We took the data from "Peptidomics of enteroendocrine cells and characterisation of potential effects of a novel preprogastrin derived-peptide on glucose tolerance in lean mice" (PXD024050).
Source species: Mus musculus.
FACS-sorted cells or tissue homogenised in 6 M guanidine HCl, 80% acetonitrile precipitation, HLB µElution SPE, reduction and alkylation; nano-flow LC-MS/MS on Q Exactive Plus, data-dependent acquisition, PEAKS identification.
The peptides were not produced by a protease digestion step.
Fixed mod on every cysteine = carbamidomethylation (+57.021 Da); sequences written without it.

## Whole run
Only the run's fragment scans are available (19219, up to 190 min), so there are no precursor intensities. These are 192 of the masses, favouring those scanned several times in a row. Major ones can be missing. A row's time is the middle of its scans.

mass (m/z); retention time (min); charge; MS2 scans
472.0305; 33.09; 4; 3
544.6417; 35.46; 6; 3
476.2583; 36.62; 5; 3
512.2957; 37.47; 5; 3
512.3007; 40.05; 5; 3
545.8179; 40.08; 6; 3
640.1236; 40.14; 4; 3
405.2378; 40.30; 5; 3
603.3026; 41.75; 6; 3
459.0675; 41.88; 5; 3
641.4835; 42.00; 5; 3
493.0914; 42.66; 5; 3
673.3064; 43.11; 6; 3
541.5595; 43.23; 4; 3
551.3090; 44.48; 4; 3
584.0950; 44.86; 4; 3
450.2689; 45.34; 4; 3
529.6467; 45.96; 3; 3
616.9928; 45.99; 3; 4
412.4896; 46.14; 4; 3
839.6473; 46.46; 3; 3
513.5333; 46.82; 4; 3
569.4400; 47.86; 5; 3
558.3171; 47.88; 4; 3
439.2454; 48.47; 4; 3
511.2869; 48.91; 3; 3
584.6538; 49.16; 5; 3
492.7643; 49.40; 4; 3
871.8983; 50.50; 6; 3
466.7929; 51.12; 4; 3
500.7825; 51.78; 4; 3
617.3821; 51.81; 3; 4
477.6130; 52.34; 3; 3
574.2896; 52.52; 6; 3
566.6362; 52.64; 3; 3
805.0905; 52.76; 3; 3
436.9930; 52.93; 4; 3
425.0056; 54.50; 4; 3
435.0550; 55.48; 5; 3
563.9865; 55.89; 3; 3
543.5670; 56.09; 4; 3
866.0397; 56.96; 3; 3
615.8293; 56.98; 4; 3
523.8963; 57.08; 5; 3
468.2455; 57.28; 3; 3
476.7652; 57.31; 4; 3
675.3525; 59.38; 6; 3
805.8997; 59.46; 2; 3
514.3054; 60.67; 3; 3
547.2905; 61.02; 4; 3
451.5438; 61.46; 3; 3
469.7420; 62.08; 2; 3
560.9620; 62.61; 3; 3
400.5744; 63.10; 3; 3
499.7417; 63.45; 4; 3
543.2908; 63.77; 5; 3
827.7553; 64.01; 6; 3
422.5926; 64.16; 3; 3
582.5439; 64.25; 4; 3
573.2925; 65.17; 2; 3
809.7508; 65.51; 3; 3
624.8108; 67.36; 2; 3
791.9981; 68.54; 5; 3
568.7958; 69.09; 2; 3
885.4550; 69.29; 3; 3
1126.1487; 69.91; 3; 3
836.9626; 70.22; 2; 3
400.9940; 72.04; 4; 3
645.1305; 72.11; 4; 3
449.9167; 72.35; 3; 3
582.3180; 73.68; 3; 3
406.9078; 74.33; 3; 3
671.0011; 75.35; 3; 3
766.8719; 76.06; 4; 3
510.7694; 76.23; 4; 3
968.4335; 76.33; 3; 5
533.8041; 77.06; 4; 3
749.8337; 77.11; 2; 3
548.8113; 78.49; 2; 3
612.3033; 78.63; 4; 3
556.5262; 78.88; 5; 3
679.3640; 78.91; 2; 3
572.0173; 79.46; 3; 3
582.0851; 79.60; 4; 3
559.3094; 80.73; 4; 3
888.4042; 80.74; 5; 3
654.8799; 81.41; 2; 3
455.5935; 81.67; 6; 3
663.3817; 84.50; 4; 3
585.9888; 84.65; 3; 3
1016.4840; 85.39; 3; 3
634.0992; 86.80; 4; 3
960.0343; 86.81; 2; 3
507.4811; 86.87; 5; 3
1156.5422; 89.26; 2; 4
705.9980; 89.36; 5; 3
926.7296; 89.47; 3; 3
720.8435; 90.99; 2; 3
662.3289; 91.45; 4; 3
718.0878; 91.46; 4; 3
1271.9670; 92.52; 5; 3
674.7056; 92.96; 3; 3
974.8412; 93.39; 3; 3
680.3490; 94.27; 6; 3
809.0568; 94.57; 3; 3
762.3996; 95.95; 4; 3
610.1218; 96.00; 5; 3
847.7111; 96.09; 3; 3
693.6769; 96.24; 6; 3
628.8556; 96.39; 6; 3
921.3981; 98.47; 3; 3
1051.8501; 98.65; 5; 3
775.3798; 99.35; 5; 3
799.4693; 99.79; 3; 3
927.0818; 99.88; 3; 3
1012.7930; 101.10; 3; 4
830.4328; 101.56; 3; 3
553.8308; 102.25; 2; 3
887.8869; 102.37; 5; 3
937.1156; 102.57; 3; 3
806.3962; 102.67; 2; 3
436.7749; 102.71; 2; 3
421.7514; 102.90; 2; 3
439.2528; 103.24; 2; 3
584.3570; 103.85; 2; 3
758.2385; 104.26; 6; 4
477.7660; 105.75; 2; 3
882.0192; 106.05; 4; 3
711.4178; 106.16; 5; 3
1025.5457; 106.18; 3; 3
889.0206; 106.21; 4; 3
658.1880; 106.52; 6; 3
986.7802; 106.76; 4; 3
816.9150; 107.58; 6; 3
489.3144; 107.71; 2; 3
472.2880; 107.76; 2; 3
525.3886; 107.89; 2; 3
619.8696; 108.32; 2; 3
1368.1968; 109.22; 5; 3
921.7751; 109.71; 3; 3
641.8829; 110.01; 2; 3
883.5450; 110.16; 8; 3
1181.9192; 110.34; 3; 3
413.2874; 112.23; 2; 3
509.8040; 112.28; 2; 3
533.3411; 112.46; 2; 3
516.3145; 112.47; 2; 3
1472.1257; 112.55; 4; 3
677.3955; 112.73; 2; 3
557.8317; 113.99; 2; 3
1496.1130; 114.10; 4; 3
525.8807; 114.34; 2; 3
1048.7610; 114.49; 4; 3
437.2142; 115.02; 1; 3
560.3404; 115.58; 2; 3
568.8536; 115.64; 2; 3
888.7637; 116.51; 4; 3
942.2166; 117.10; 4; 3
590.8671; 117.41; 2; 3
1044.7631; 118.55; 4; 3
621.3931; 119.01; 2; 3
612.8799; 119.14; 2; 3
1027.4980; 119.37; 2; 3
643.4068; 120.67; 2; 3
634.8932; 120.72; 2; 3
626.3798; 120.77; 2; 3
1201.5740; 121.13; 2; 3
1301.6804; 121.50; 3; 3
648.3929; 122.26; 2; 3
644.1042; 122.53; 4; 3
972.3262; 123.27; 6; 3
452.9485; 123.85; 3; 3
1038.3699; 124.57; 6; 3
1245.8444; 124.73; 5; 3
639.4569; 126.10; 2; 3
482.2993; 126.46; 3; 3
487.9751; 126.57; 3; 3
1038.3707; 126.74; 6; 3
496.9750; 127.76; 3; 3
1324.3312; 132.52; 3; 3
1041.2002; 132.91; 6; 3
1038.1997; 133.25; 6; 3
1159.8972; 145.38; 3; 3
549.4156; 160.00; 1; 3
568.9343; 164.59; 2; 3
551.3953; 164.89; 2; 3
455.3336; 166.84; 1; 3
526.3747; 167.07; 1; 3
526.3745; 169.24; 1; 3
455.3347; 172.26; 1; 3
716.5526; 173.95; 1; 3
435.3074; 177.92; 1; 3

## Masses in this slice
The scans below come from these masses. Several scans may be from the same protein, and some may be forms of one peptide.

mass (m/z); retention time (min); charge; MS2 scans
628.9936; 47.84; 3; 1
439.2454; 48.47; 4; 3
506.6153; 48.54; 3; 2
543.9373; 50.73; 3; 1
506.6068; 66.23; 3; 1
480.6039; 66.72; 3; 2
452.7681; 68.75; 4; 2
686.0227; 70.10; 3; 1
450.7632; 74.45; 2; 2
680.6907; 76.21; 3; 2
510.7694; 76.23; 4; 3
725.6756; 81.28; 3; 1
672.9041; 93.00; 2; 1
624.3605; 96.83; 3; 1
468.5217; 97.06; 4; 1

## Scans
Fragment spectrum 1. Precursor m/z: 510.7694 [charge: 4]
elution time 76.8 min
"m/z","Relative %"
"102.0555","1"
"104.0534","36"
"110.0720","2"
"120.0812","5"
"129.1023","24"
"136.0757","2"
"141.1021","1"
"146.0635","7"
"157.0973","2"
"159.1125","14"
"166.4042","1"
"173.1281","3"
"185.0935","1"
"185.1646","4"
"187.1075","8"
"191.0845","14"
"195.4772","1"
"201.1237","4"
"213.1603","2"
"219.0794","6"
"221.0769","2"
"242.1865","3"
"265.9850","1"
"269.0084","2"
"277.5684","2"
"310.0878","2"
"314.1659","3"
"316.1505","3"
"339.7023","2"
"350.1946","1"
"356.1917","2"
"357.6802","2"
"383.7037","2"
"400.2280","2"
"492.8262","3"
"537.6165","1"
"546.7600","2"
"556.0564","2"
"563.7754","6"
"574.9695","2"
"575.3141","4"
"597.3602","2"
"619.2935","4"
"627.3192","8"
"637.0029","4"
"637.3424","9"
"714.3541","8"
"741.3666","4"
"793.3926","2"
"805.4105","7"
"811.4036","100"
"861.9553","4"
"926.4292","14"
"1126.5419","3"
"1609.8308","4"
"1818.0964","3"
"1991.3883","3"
ID: MSVLKNLQSLDPSHRISD
Conf.: 99%
From: Cholecystokinin (Cck, P09240)
Annotated peaks: 104.05 immonium M | 110.07 immonium H | 157.10 PS-CO internal | 159.11 SV-CO internal | 173.13 SL-CO internal | 185.09 PS internal | 185.16 VL-CO internal | 187.11 SV internal | 191.08 a2 | 201.12 SL internal | 213.16 VL internal | 219.08 b2 | 221.08 y2 | 242.19 LK internal | 314.17 y5(2+) | 316.15 y3-H2O | 356.19 NLQ internal | 357.68 y6(2+) | 563.78 y10(2+) | 574.97 y15(3+) | 619.29 y11-NH3(2+) | 627.32 y5 | 637.00 y17(3+) | 637.34 y17(3+) isotope | 714.35 y6 | 741.37 y13(2+) | 793.39 y7-H2O | 805.41 y14(2+) | 811.40 y7 | 861.96 y15(2+) | 926.43 y8 | 1126.54 y10 | 1609.83 y14

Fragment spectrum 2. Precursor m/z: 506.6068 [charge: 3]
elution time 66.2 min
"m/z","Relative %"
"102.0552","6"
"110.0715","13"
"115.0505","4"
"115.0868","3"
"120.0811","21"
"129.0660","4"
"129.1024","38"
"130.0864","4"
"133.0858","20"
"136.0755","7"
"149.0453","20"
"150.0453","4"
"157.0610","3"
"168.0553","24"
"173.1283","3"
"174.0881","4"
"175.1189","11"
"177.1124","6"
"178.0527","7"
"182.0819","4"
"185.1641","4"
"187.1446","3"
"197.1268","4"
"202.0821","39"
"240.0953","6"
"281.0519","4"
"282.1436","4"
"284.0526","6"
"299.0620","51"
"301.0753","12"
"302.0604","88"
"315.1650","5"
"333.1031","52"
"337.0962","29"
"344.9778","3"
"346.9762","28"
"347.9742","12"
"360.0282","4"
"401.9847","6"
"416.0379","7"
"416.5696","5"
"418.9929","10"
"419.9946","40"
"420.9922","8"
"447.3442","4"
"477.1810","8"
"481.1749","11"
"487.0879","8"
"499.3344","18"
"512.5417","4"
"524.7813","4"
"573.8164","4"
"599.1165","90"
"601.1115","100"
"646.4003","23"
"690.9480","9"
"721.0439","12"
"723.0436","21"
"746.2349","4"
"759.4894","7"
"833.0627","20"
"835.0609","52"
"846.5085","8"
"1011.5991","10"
ID: SNLGADNSIFPKVR
Conf.: 90%
From: Mucin-13 (Muc13, P19467)
Annotated peaks: 120.08 immonium F | 174.09 a2 | 175.12 y1 | 202.08 b2 | 315.17 b3 | 499.33 y4 | 573.82 y10(2+) | 646.40 y5 | 759.49 y6 | 846.51 y7

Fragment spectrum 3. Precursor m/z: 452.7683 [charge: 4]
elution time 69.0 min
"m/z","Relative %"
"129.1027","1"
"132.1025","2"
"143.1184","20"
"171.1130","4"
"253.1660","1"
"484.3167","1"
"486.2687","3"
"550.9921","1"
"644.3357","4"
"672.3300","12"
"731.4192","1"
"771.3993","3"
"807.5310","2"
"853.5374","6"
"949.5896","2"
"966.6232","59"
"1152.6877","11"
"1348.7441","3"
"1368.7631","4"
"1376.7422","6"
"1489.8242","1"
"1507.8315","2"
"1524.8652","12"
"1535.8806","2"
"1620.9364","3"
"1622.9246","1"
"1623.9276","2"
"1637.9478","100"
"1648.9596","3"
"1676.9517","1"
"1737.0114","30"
ID: AVLRTDGEPRARLGALL
Conf.: 90%
From: Cholecystokinin (Cck, P09240)
Annotated peaks: 132.10 y1 | 143.12 a2 | 171.11 b2 | 486.27 LRTD internal | 949.59 y9-NH3 | 966.62 y9 | 1152.69 y11 | 1368.76 y13 | 1507.83 y14-NH3 | 1524.87 y14 | 1620.94 y15-NH3 | 1637.95 y15 | 1648.96 a16 | 1676.95 b16 | 1737.01 y16

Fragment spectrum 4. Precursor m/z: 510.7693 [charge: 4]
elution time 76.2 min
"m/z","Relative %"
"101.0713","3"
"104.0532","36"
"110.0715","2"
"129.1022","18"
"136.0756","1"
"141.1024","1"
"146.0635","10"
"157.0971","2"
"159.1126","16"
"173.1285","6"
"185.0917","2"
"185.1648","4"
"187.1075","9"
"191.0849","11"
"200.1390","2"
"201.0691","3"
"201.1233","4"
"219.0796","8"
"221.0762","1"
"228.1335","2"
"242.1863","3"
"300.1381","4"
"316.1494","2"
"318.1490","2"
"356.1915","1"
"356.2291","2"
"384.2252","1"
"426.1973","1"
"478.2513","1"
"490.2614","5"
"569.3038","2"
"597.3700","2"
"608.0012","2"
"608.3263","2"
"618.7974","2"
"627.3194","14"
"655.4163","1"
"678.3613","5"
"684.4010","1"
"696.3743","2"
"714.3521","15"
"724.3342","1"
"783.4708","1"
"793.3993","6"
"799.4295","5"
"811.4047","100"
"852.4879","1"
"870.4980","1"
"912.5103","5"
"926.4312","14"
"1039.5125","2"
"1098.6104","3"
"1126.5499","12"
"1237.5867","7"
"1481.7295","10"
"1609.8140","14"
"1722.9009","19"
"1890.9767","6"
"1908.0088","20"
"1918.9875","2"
Same precursor as scan 1. The peaks in common include that scan's b2, y2, y5, y6, y7, y8, y10 and y14.
ID: MSVLKNLQSLDPSHRISD
Conf.: 99%
From: Cholecystokinin (Cck, P09240)
Annotated peaks: 101.07 immonium Q | 104.05 immonium M | 110.07 immonium H | 157.10 PS-CO internal | 159.11 SV-CO internal | 173.13 SL-CO internal | 185.09 PS internal | 187.11 SV internal | 191.08 a2 | 200.14 NL-CO internal | 201.07 b2-H2O | 201.12 SL internal | 219.08 b2 | 221.08 y2 | 228.13 NL internal | 242.19 LK internal | 300.14 b3-H2O | 316.15 y3-H2O | 318.15 b3 | 356.19 NLQ internal | 356.23 LKN internal | 478.25 PSHR internal | 490.26 y4 | 608.00 y16(3+) | 618.80 y11-H2O(2+) | 627.32 y5 | 714.35 y6 | 793.40 y7-H2O | 811.40 y7 | 926.43 y8 | 1039.51 y9 | 1126.55 y10 | 1237.59 y11-NH3 | 1481.73 y13 | 1609.81 y14 | 1722.90 y15

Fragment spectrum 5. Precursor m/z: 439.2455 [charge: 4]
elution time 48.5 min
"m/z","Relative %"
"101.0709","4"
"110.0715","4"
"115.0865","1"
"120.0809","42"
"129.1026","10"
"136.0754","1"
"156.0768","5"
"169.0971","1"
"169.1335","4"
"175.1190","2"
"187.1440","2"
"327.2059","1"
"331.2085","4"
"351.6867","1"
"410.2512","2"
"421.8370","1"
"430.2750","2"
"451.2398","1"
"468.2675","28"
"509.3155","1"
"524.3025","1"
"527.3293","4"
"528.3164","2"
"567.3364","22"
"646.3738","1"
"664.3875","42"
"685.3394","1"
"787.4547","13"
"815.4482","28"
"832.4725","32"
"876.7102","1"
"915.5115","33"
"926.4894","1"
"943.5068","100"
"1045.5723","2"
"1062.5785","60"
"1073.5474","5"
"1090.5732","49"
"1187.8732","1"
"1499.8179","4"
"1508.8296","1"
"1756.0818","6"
ID: SRSSRAGLQFPVGRVH
Conf.: 99%
From: Histone H2A type 3 (H2ac25, Q8BFU2) (or a close relative)
Annotated peaks: 101.07 immonium Q | 110.07 immonium H | 120.08 immonium F | 156.08 y1 | 351.69 b7(2+) | 410.25 PVGR internal | 451.24 y4-NH3 | 468.27 y4 | 509.32 PVGRV internal | 567.34 y5 | 664.39 y6 | 685.34 b7-NH3 | 787.45 a8 | 815.45 b8 | 915.51 a9 | 943.51 b9 | 1062.58 a10 | 1073.55 b10-NH3 | 1090.57 b10 | 1499.82 b14

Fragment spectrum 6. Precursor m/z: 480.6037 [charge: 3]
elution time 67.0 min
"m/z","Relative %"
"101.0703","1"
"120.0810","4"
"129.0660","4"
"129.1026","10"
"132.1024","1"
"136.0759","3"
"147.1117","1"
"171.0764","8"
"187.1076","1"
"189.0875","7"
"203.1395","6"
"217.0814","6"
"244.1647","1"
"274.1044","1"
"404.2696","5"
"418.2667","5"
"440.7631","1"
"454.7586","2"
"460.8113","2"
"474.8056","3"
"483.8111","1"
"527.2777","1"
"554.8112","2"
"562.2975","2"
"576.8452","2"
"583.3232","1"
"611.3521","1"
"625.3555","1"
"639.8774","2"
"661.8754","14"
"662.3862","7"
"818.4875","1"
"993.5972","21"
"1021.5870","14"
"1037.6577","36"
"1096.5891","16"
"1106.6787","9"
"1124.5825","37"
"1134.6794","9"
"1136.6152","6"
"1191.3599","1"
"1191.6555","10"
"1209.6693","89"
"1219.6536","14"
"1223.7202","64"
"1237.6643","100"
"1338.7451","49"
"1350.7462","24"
ID: TDGEPRARLGALLA
Conf.: 99%
From: Cholecystokinin (Cck, P09240)
Annotated peaks: 101.07 GA-CO internal | 129.07 GA internal | 189.09 a2 | 203.14 y2 | 217.08 b2 | 274.10 b3 | 527.28 b10(2+) | 1037.66 y10 | 1096.59 a11 | 1124.58 b11 | 1209.67 a12 | 1219.65 b12-H2O | 1223.72 y12 | 1237.66 b12 | 1338.75 y13 | 1350.75 b13

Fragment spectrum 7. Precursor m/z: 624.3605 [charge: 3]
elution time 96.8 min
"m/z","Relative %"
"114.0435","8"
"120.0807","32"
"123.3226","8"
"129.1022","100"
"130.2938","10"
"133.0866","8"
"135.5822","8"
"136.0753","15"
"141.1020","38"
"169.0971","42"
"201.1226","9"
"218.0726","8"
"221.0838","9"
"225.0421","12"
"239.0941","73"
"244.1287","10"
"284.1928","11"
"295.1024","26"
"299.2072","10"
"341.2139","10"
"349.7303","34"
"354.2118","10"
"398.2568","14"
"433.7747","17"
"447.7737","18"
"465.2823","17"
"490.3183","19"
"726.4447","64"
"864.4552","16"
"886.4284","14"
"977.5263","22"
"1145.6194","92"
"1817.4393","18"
ID: KGLKEGIPALDNFLDKL
Conf.: 90%
From: Elongation factor 2 (Eef2, P58252)
Annotated peaks: 120.08 immonium F | 141.10 b3-H2O(2+) | 169.10 b2-NH3 | 244.13 DK internal | 299.21 b3 | 447.77 b9(2+) | 726.44 b7 | 864.46 y7 | 977.53 y8 | 1145.62 y10

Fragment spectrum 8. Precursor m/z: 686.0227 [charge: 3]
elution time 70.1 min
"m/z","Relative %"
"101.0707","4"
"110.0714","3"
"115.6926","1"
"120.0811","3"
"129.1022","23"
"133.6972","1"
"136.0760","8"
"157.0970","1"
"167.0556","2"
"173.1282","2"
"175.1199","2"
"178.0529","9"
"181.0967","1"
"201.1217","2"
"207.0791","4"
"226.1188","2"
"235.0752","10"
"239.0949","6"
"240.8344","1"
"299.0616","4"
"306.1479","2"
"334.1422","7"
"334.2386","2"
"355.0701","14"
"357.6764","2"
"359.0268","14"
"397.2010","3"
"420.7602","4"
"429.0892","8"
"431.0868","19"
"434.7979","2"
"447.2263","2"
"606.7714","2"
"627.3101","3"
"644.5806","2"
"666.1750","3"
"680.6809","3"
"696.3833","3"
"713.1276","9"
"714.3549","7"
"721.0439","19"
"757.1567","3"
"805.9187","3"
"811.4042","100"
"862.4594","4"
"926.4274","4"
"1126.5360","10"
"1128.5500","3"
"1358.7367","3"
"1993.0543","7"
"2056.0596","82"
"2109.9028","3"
Against scan 1, this peptide measures about 16.00 Da heavier. The peaks in common include scan 1's y5, y6, y6(2+), y7, y8 and y10. Shifted by that mass: that scan's b2 to 235.08.
ID: M[Oxidation]SVLKNLQSLDPSHRISD
Conf.: 90%
From: Cholecystokinin (Cck, P09240)
Annotated peaks: 101.07 immonium Q | 110.07 immonium H | 207.08 a2 | 235.08 b2 | 306.15 a3 | 334.14 b3 | 357.68 y6(2+) | 397.20 y7-H2O(2+) | 447.23 b4 | 627.31 y5 | 714.35 y6 | 811.40 y7 | 926.43 y8 | 1126.54 y10

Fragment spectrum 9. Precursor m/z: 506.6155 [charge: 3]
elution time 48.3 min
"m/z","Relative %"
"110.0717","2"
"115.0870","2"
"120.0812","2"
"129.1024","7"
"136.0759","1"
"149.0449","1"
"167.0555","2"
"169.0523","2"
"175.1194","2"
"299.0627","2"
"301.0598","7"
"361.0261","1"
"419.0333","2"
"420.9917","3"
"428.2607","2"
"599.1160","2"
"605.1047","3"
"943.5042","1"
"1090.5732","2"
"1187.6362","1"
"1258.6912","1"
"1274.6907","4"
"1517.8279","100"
Compared with scan 5, this peptide measures about 236.13 Da lighter. Recurring here: that scan's b9 and b10. Shifted by that mass: scan 5's y6 to 428.26 (y4 here).
ID: SRSSRAGLQFPVGR
Conf.: 90%
From: Histone H2A type 3 (H2ac25, Q8BFU2) (or a close relative)
Annotated peaks: 120.08 immonium F | 175.12 y1 | 428.26 y4 | 943.50 b9 | 1090.57 b10 | 1187.64 b11 | 1274.69 y12 | 1517.83 precursor

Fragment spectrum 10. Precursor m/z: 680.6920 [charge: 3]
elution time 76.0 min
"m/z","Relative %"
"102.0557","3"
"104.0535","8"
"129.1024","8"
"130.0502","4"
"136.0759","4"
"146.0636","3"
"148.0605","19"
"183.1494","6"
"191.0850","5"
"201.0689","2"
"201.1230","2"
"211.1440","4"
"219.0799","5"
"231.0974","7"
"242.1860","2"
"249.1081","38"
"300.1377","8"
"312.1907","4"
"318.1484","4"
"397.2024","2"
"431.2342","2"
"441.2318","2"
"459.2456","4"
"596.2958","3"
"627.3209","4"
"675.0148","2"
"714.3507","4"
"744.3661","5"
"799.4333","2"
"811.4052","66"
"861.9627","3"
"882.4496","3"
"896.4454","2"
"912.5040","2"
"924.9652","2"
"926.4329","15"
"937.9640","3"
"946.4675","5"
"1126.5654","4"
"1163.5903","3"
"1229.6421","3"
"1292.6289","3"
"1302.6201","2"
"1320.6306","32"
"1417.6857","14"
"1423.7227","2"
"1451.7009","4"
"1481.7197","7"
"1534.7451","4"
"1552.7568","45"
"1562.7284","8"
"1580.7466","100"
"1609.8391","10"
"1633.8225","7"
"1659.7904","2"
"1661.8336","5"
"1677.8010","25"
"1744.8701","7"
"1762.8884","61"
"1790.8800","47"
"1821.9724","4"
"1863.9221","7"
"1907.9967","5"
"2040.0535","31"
Same neutral mass as scan 1, at another charge. The peaks in common include scan 1's b2, y5, y6, y7, y8, y10, y14 and y15(2+).
ID: MSVLKNLQSLDPSHRISD
Conf.: 99%
From: Cholecystokinin (Cck, P09240)
Annotated peaks: 104.05 immonium M | 191.09 a2 | 201.07 b2-H2O | 219.08 b2 | 300.14 b3-H2O | 318.15 b3 | 397.20 y7-H2O(2+) | 431.23 b4 | 627.32 y5 | 675.01 precursor-NH3(3+) | 714.35 y6 | 811.41 y7 | 861.96 y15(2+) | 926.43 y8 | 1126.57 y10 | 1229.64 b11 | 1481.72 y13 | 1609.84 y14 | 1821.97 y16 | 2040.05 precursor
Likely also present: EVRFPDRQYEPYPITE (3+, m/z 680.33): 148.06 y1 | 249.11 y2 | 459.25 y4 | 744.37 b6 | 1320.63 b10 | 1417.69 b11 | 1580.75 b12 | 1677.80 b13 | 1790.88 b14

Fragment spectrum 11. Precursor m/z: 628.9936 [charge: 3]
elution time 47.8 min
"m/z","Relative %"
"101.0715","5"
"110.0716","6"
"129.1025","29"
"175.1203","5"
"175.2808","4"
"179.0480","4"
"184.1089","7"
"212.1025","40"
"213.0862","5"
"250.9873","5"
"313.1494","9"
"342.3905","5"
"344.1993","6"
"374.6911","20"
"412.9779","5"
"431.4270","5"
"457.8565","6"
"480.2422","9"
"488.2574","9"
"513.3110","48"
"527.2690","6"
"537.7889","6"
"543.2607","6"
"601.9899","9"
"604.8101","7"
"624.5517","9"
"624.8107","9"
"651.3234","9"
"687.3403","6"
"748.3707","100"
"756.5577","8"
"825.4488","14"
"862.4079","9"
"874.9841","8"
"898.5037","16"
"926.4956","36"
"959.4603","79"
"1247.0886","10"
ID: VRTGVPSQTPNPYANQR
Conf.: 99%
From: Mucin-13 (Muc13, P19467)
Annotated peaks: 101.07 immonium Q | 175.12 y1 | 184.11 PN-CO internal | 212.10 PN internal | 313.15 PSQ internal | 374.69 y6(2+) | 480.24 y8(2+) | 488.26 y4 | 513.31 b5 | 651.32 y5 | 748.37 y6 | 825.45 b8 | 862.41 y7 | 898.50 a9 | 926.50 b9 | 959.46 y8

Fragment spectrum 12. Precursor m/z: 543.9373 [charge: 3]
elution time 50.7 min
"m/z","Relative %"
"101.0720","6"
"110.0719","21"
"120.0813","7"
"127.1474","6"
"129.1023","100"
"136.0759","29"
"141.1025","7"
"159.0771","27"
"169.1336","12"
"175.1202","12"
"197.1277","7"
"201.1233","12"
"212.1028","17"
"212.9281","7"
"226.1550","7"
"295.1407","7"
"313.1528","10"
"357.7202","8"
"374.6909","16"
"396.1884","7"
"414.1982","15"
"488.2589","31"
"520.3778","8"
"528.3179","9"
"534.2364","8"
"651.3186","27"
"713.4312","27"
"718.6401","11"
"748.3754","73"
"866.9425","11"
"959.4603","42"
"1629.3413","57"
Compared with scan 11, the neutral mass is about 255.17 Da lighter. Shared peaks include that scan's y1, y4, y5, y6, y6(2+) and y8.
ID: TGVPSQTPNPYANQR
Conf.: 90%
From: Mucin-13 (Muc13, P19467)
Annotated peaks: 101.07 immonium Q | 136.08 immonium Y | 159.08 b2 | 175.12 y1 | 295.14 PSQ-H2O internal | 313.15 PSQ internal | 374.69 y6(2+) | 414.20 PSQT internal | 488.26 y4 | 651.32 y5 | 748.38 y6 | 959.46 y8

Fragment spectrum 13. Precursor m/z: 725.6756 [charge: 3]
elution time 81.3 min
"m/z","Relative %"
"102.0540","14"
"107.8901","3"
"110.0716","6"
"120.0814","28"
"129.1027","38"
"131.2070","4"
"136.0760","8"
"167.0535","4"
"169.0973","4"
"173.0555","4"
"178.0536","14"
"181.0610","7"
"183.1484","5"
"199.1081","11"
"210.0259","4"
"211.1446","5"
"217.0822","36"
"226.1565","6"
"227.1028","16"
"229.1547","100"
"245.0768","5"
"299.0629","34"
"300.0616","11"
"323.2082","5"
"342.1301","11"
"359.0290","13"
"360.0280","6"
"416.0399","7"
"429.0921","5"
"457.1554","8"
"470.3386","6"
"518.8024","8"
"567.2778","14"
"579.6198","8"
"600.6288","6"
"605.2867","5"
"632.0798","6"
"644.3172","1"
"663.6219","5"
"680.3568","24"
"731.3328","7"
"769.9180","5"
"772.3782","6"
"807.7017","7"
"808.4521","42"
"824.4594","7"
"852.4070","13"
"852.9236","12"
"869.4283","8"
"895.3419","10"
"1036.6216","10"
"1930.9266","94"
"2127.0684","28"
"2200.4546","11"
ID: DEPEDDGYFAPPKEDIKPL
Conf.: 90%
From: DNA topoisomerase 1 (Top1, Q04750)
Annotated peaks: 102.05 immonium E | 120.08 immonium F | 136.08 immonium Y | 169.10 AP internal | 173.06 DG internal | 199.11 EP-CO internal | 211.14 y2-H2O | 217.08 a2 | 226.16 PK internal | 227.10 EP internal | 229.15 y2 | 245.08 b2 | 323.21 PPK internal | 342.13 b3 | 457.16 PEDD internal | 470.34 y4 | 518.80 y9(2+) | 567.28 PPKED internal | 644.32 y17(3+) | 680.36 PPKEDI internal | 852.92 y15(2+) | 1036.62 y9 | 1930.93 y17

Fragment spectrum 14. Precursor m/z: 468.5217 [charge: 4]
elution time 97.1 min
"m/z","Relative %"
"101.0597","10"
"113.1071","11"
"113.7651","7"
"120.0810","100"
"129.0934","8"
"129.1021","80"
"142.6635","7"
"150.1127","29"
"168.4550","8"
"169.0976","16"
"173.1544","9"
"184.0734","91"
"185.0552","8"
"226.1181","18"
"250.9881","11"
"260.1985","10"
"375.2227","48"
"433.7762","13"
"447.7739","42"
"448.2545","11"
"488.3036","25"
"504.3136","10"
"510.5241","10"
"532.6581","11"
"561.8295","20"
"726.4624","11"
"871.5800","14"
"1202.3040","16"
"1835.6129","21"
ID: KGLKEGIPALDNFLDKL
Conf.: 90%
From: Elongation factor 2 (Eef2, P58252)
Annotated peaks: 120.08 immonium F | 169.10 b2-NH3 | 260.20 y2 | 375.22 y3 | 447.77 b9(2+) | 488.30 y4 | 504.31 b10(2+) | 561.83 b11(2+) | 726.46 b7

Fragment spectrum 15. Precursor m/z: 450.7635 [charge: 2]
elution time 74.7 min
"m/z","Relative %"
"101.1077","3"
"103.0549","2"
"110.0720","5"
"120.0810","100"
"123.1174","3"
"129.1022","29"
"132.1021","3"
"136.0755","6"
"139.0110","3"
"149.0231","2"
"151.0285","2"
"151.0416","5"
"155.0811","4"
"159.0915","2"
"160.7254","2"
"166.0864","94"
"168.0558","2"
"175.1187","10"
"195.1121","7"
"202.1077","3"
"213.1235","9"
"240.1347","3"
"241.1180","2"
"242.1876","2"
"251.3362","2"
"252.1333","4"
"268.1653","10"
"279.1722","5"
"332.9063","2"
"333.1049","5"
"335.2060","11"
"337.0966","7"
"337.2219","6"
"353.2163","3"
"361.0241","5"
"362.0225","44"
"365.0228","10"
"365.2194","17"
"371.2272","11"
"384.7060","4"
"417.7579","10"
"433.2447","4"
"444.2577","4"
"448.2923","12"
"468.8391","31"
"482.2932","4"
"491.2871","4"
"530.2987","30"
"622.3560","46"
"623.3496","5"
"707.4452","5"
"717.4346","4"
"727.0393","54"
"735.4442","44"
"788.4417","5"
ID: KIEPPGLF
Conf.: 85%
Alternatives: something unlisted (15%)
From: DNA topoisomerase 1 (Top1, Q04750)
Annotated peaks: 101.11 a1 | 120.08 immonium F | 155.08 PG internal | 166.09 y1 | 195.11 PP internal | 242.19 b2 | 252.13 PPG internal | 268.17 PGL internal | 279.17 y2 | 353.22 b3-H2O | 365.22 PPGL internal | 371.23 b3 | 433.24 y4 | 530.30 y5 | 622.36 b6 | 707.45 a7 | 717.43 b7-H2O | 735.44 b7

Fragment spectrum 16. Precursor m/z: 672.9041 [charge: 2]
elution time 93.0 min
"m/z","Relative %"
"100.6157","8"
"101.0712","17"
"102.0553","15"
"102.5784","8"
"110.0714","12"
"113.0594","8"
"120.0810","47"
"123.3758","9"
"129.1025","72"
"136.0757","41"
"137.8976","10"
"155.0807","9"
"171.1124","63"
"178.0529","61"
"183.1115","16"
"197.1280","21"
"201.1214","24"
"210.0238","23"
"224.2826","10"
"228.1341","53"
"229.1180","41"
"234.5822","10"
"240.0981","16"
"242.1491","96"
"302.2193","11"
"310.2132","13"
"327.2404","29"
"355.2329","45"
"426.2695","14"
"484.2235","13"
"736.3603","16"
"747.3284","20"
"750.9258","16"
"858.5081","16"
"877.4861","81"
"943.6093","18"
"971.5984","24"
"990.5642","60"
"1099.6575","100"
ID: LGALLARYIQQV
Conf.: 99%
From: Cholecystokinin (Cck, P09240)
Annotated peaks: 101.07 immonium Q | 136.08 immonium Y | 171.11 b2 | 228.13 y2-H2O | 229.12 y2-NH3 | 242.15 b3 | 327.24 a4 | 355.23 b4 | 858.51 b8 | 877.49 y7 | 943.61 a9 | 971.60 b9 | 990.56 y8 | 1099.66 b10

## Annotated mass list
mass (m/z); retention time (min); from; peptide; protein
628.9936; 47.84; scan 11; VRTGVPSQTPNPYANQR; Muc13
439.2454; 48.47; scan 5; SRSSRAGLQFPVGRVH; H2ac25 (or a close relative)
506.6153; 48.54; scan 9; SRSSRAGLQFPVGR; H2ac25 (or a close relative)
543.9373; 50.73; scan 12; TGVPSQTPNPYANQR; Muc13
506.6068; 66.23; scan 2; SNLGADNSIFPKVR; Muc13
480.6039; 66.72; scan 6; TDGEPRARLGALLA; Cck
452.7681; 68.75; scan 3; AVLRTDGEPRARLGALL; Cck
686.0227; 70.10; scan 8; M[Oxidation]SVLKNLQSLDPSHRISD; Cck
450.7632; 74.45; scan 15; KIEPPGLF; Top1
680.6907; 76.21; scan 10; MSVLKNLQSLDPSHRISD; Cck
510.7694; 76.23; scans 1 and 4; MSVLKNLQSLDPSHRISD; Cck
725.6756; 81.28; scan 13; DEPEDDGYFAPPKEDIKPL; Top1
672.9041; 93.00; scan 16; LGALLARYIQQV; Cck
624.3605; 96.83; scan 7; KGLKEGIPALDNFLDKL; Eef2
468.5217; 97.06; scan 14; KGLKEGIPALDNFLDKL; Eef2

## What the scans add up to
- Scans 1, 3, 4, 6, 8, 10 and 16: 4 peptides of Cholecystokinin (Cck, P09240). These scans cover residues 46-69 and 77-94 of its 115 residues.
- Scans 2, 11 and 12: 3 peptides of Mucin-13 (Muc13, P19467). These scans cover residues 538-566 of its 573 residues.
- Scans 5 and 9: 2 peptides of Histone H2A type 3 (H2ac25, Q8BFU2). These scans cover residues 17-32 of its 130 residues. Each could also come from a close relative.
- Scans 13 and 15: 2 peptides of DNA topoisomerase 1 (Top1, Q04750). These scans cover residues 120-138 and 356-363 of its 767 residues.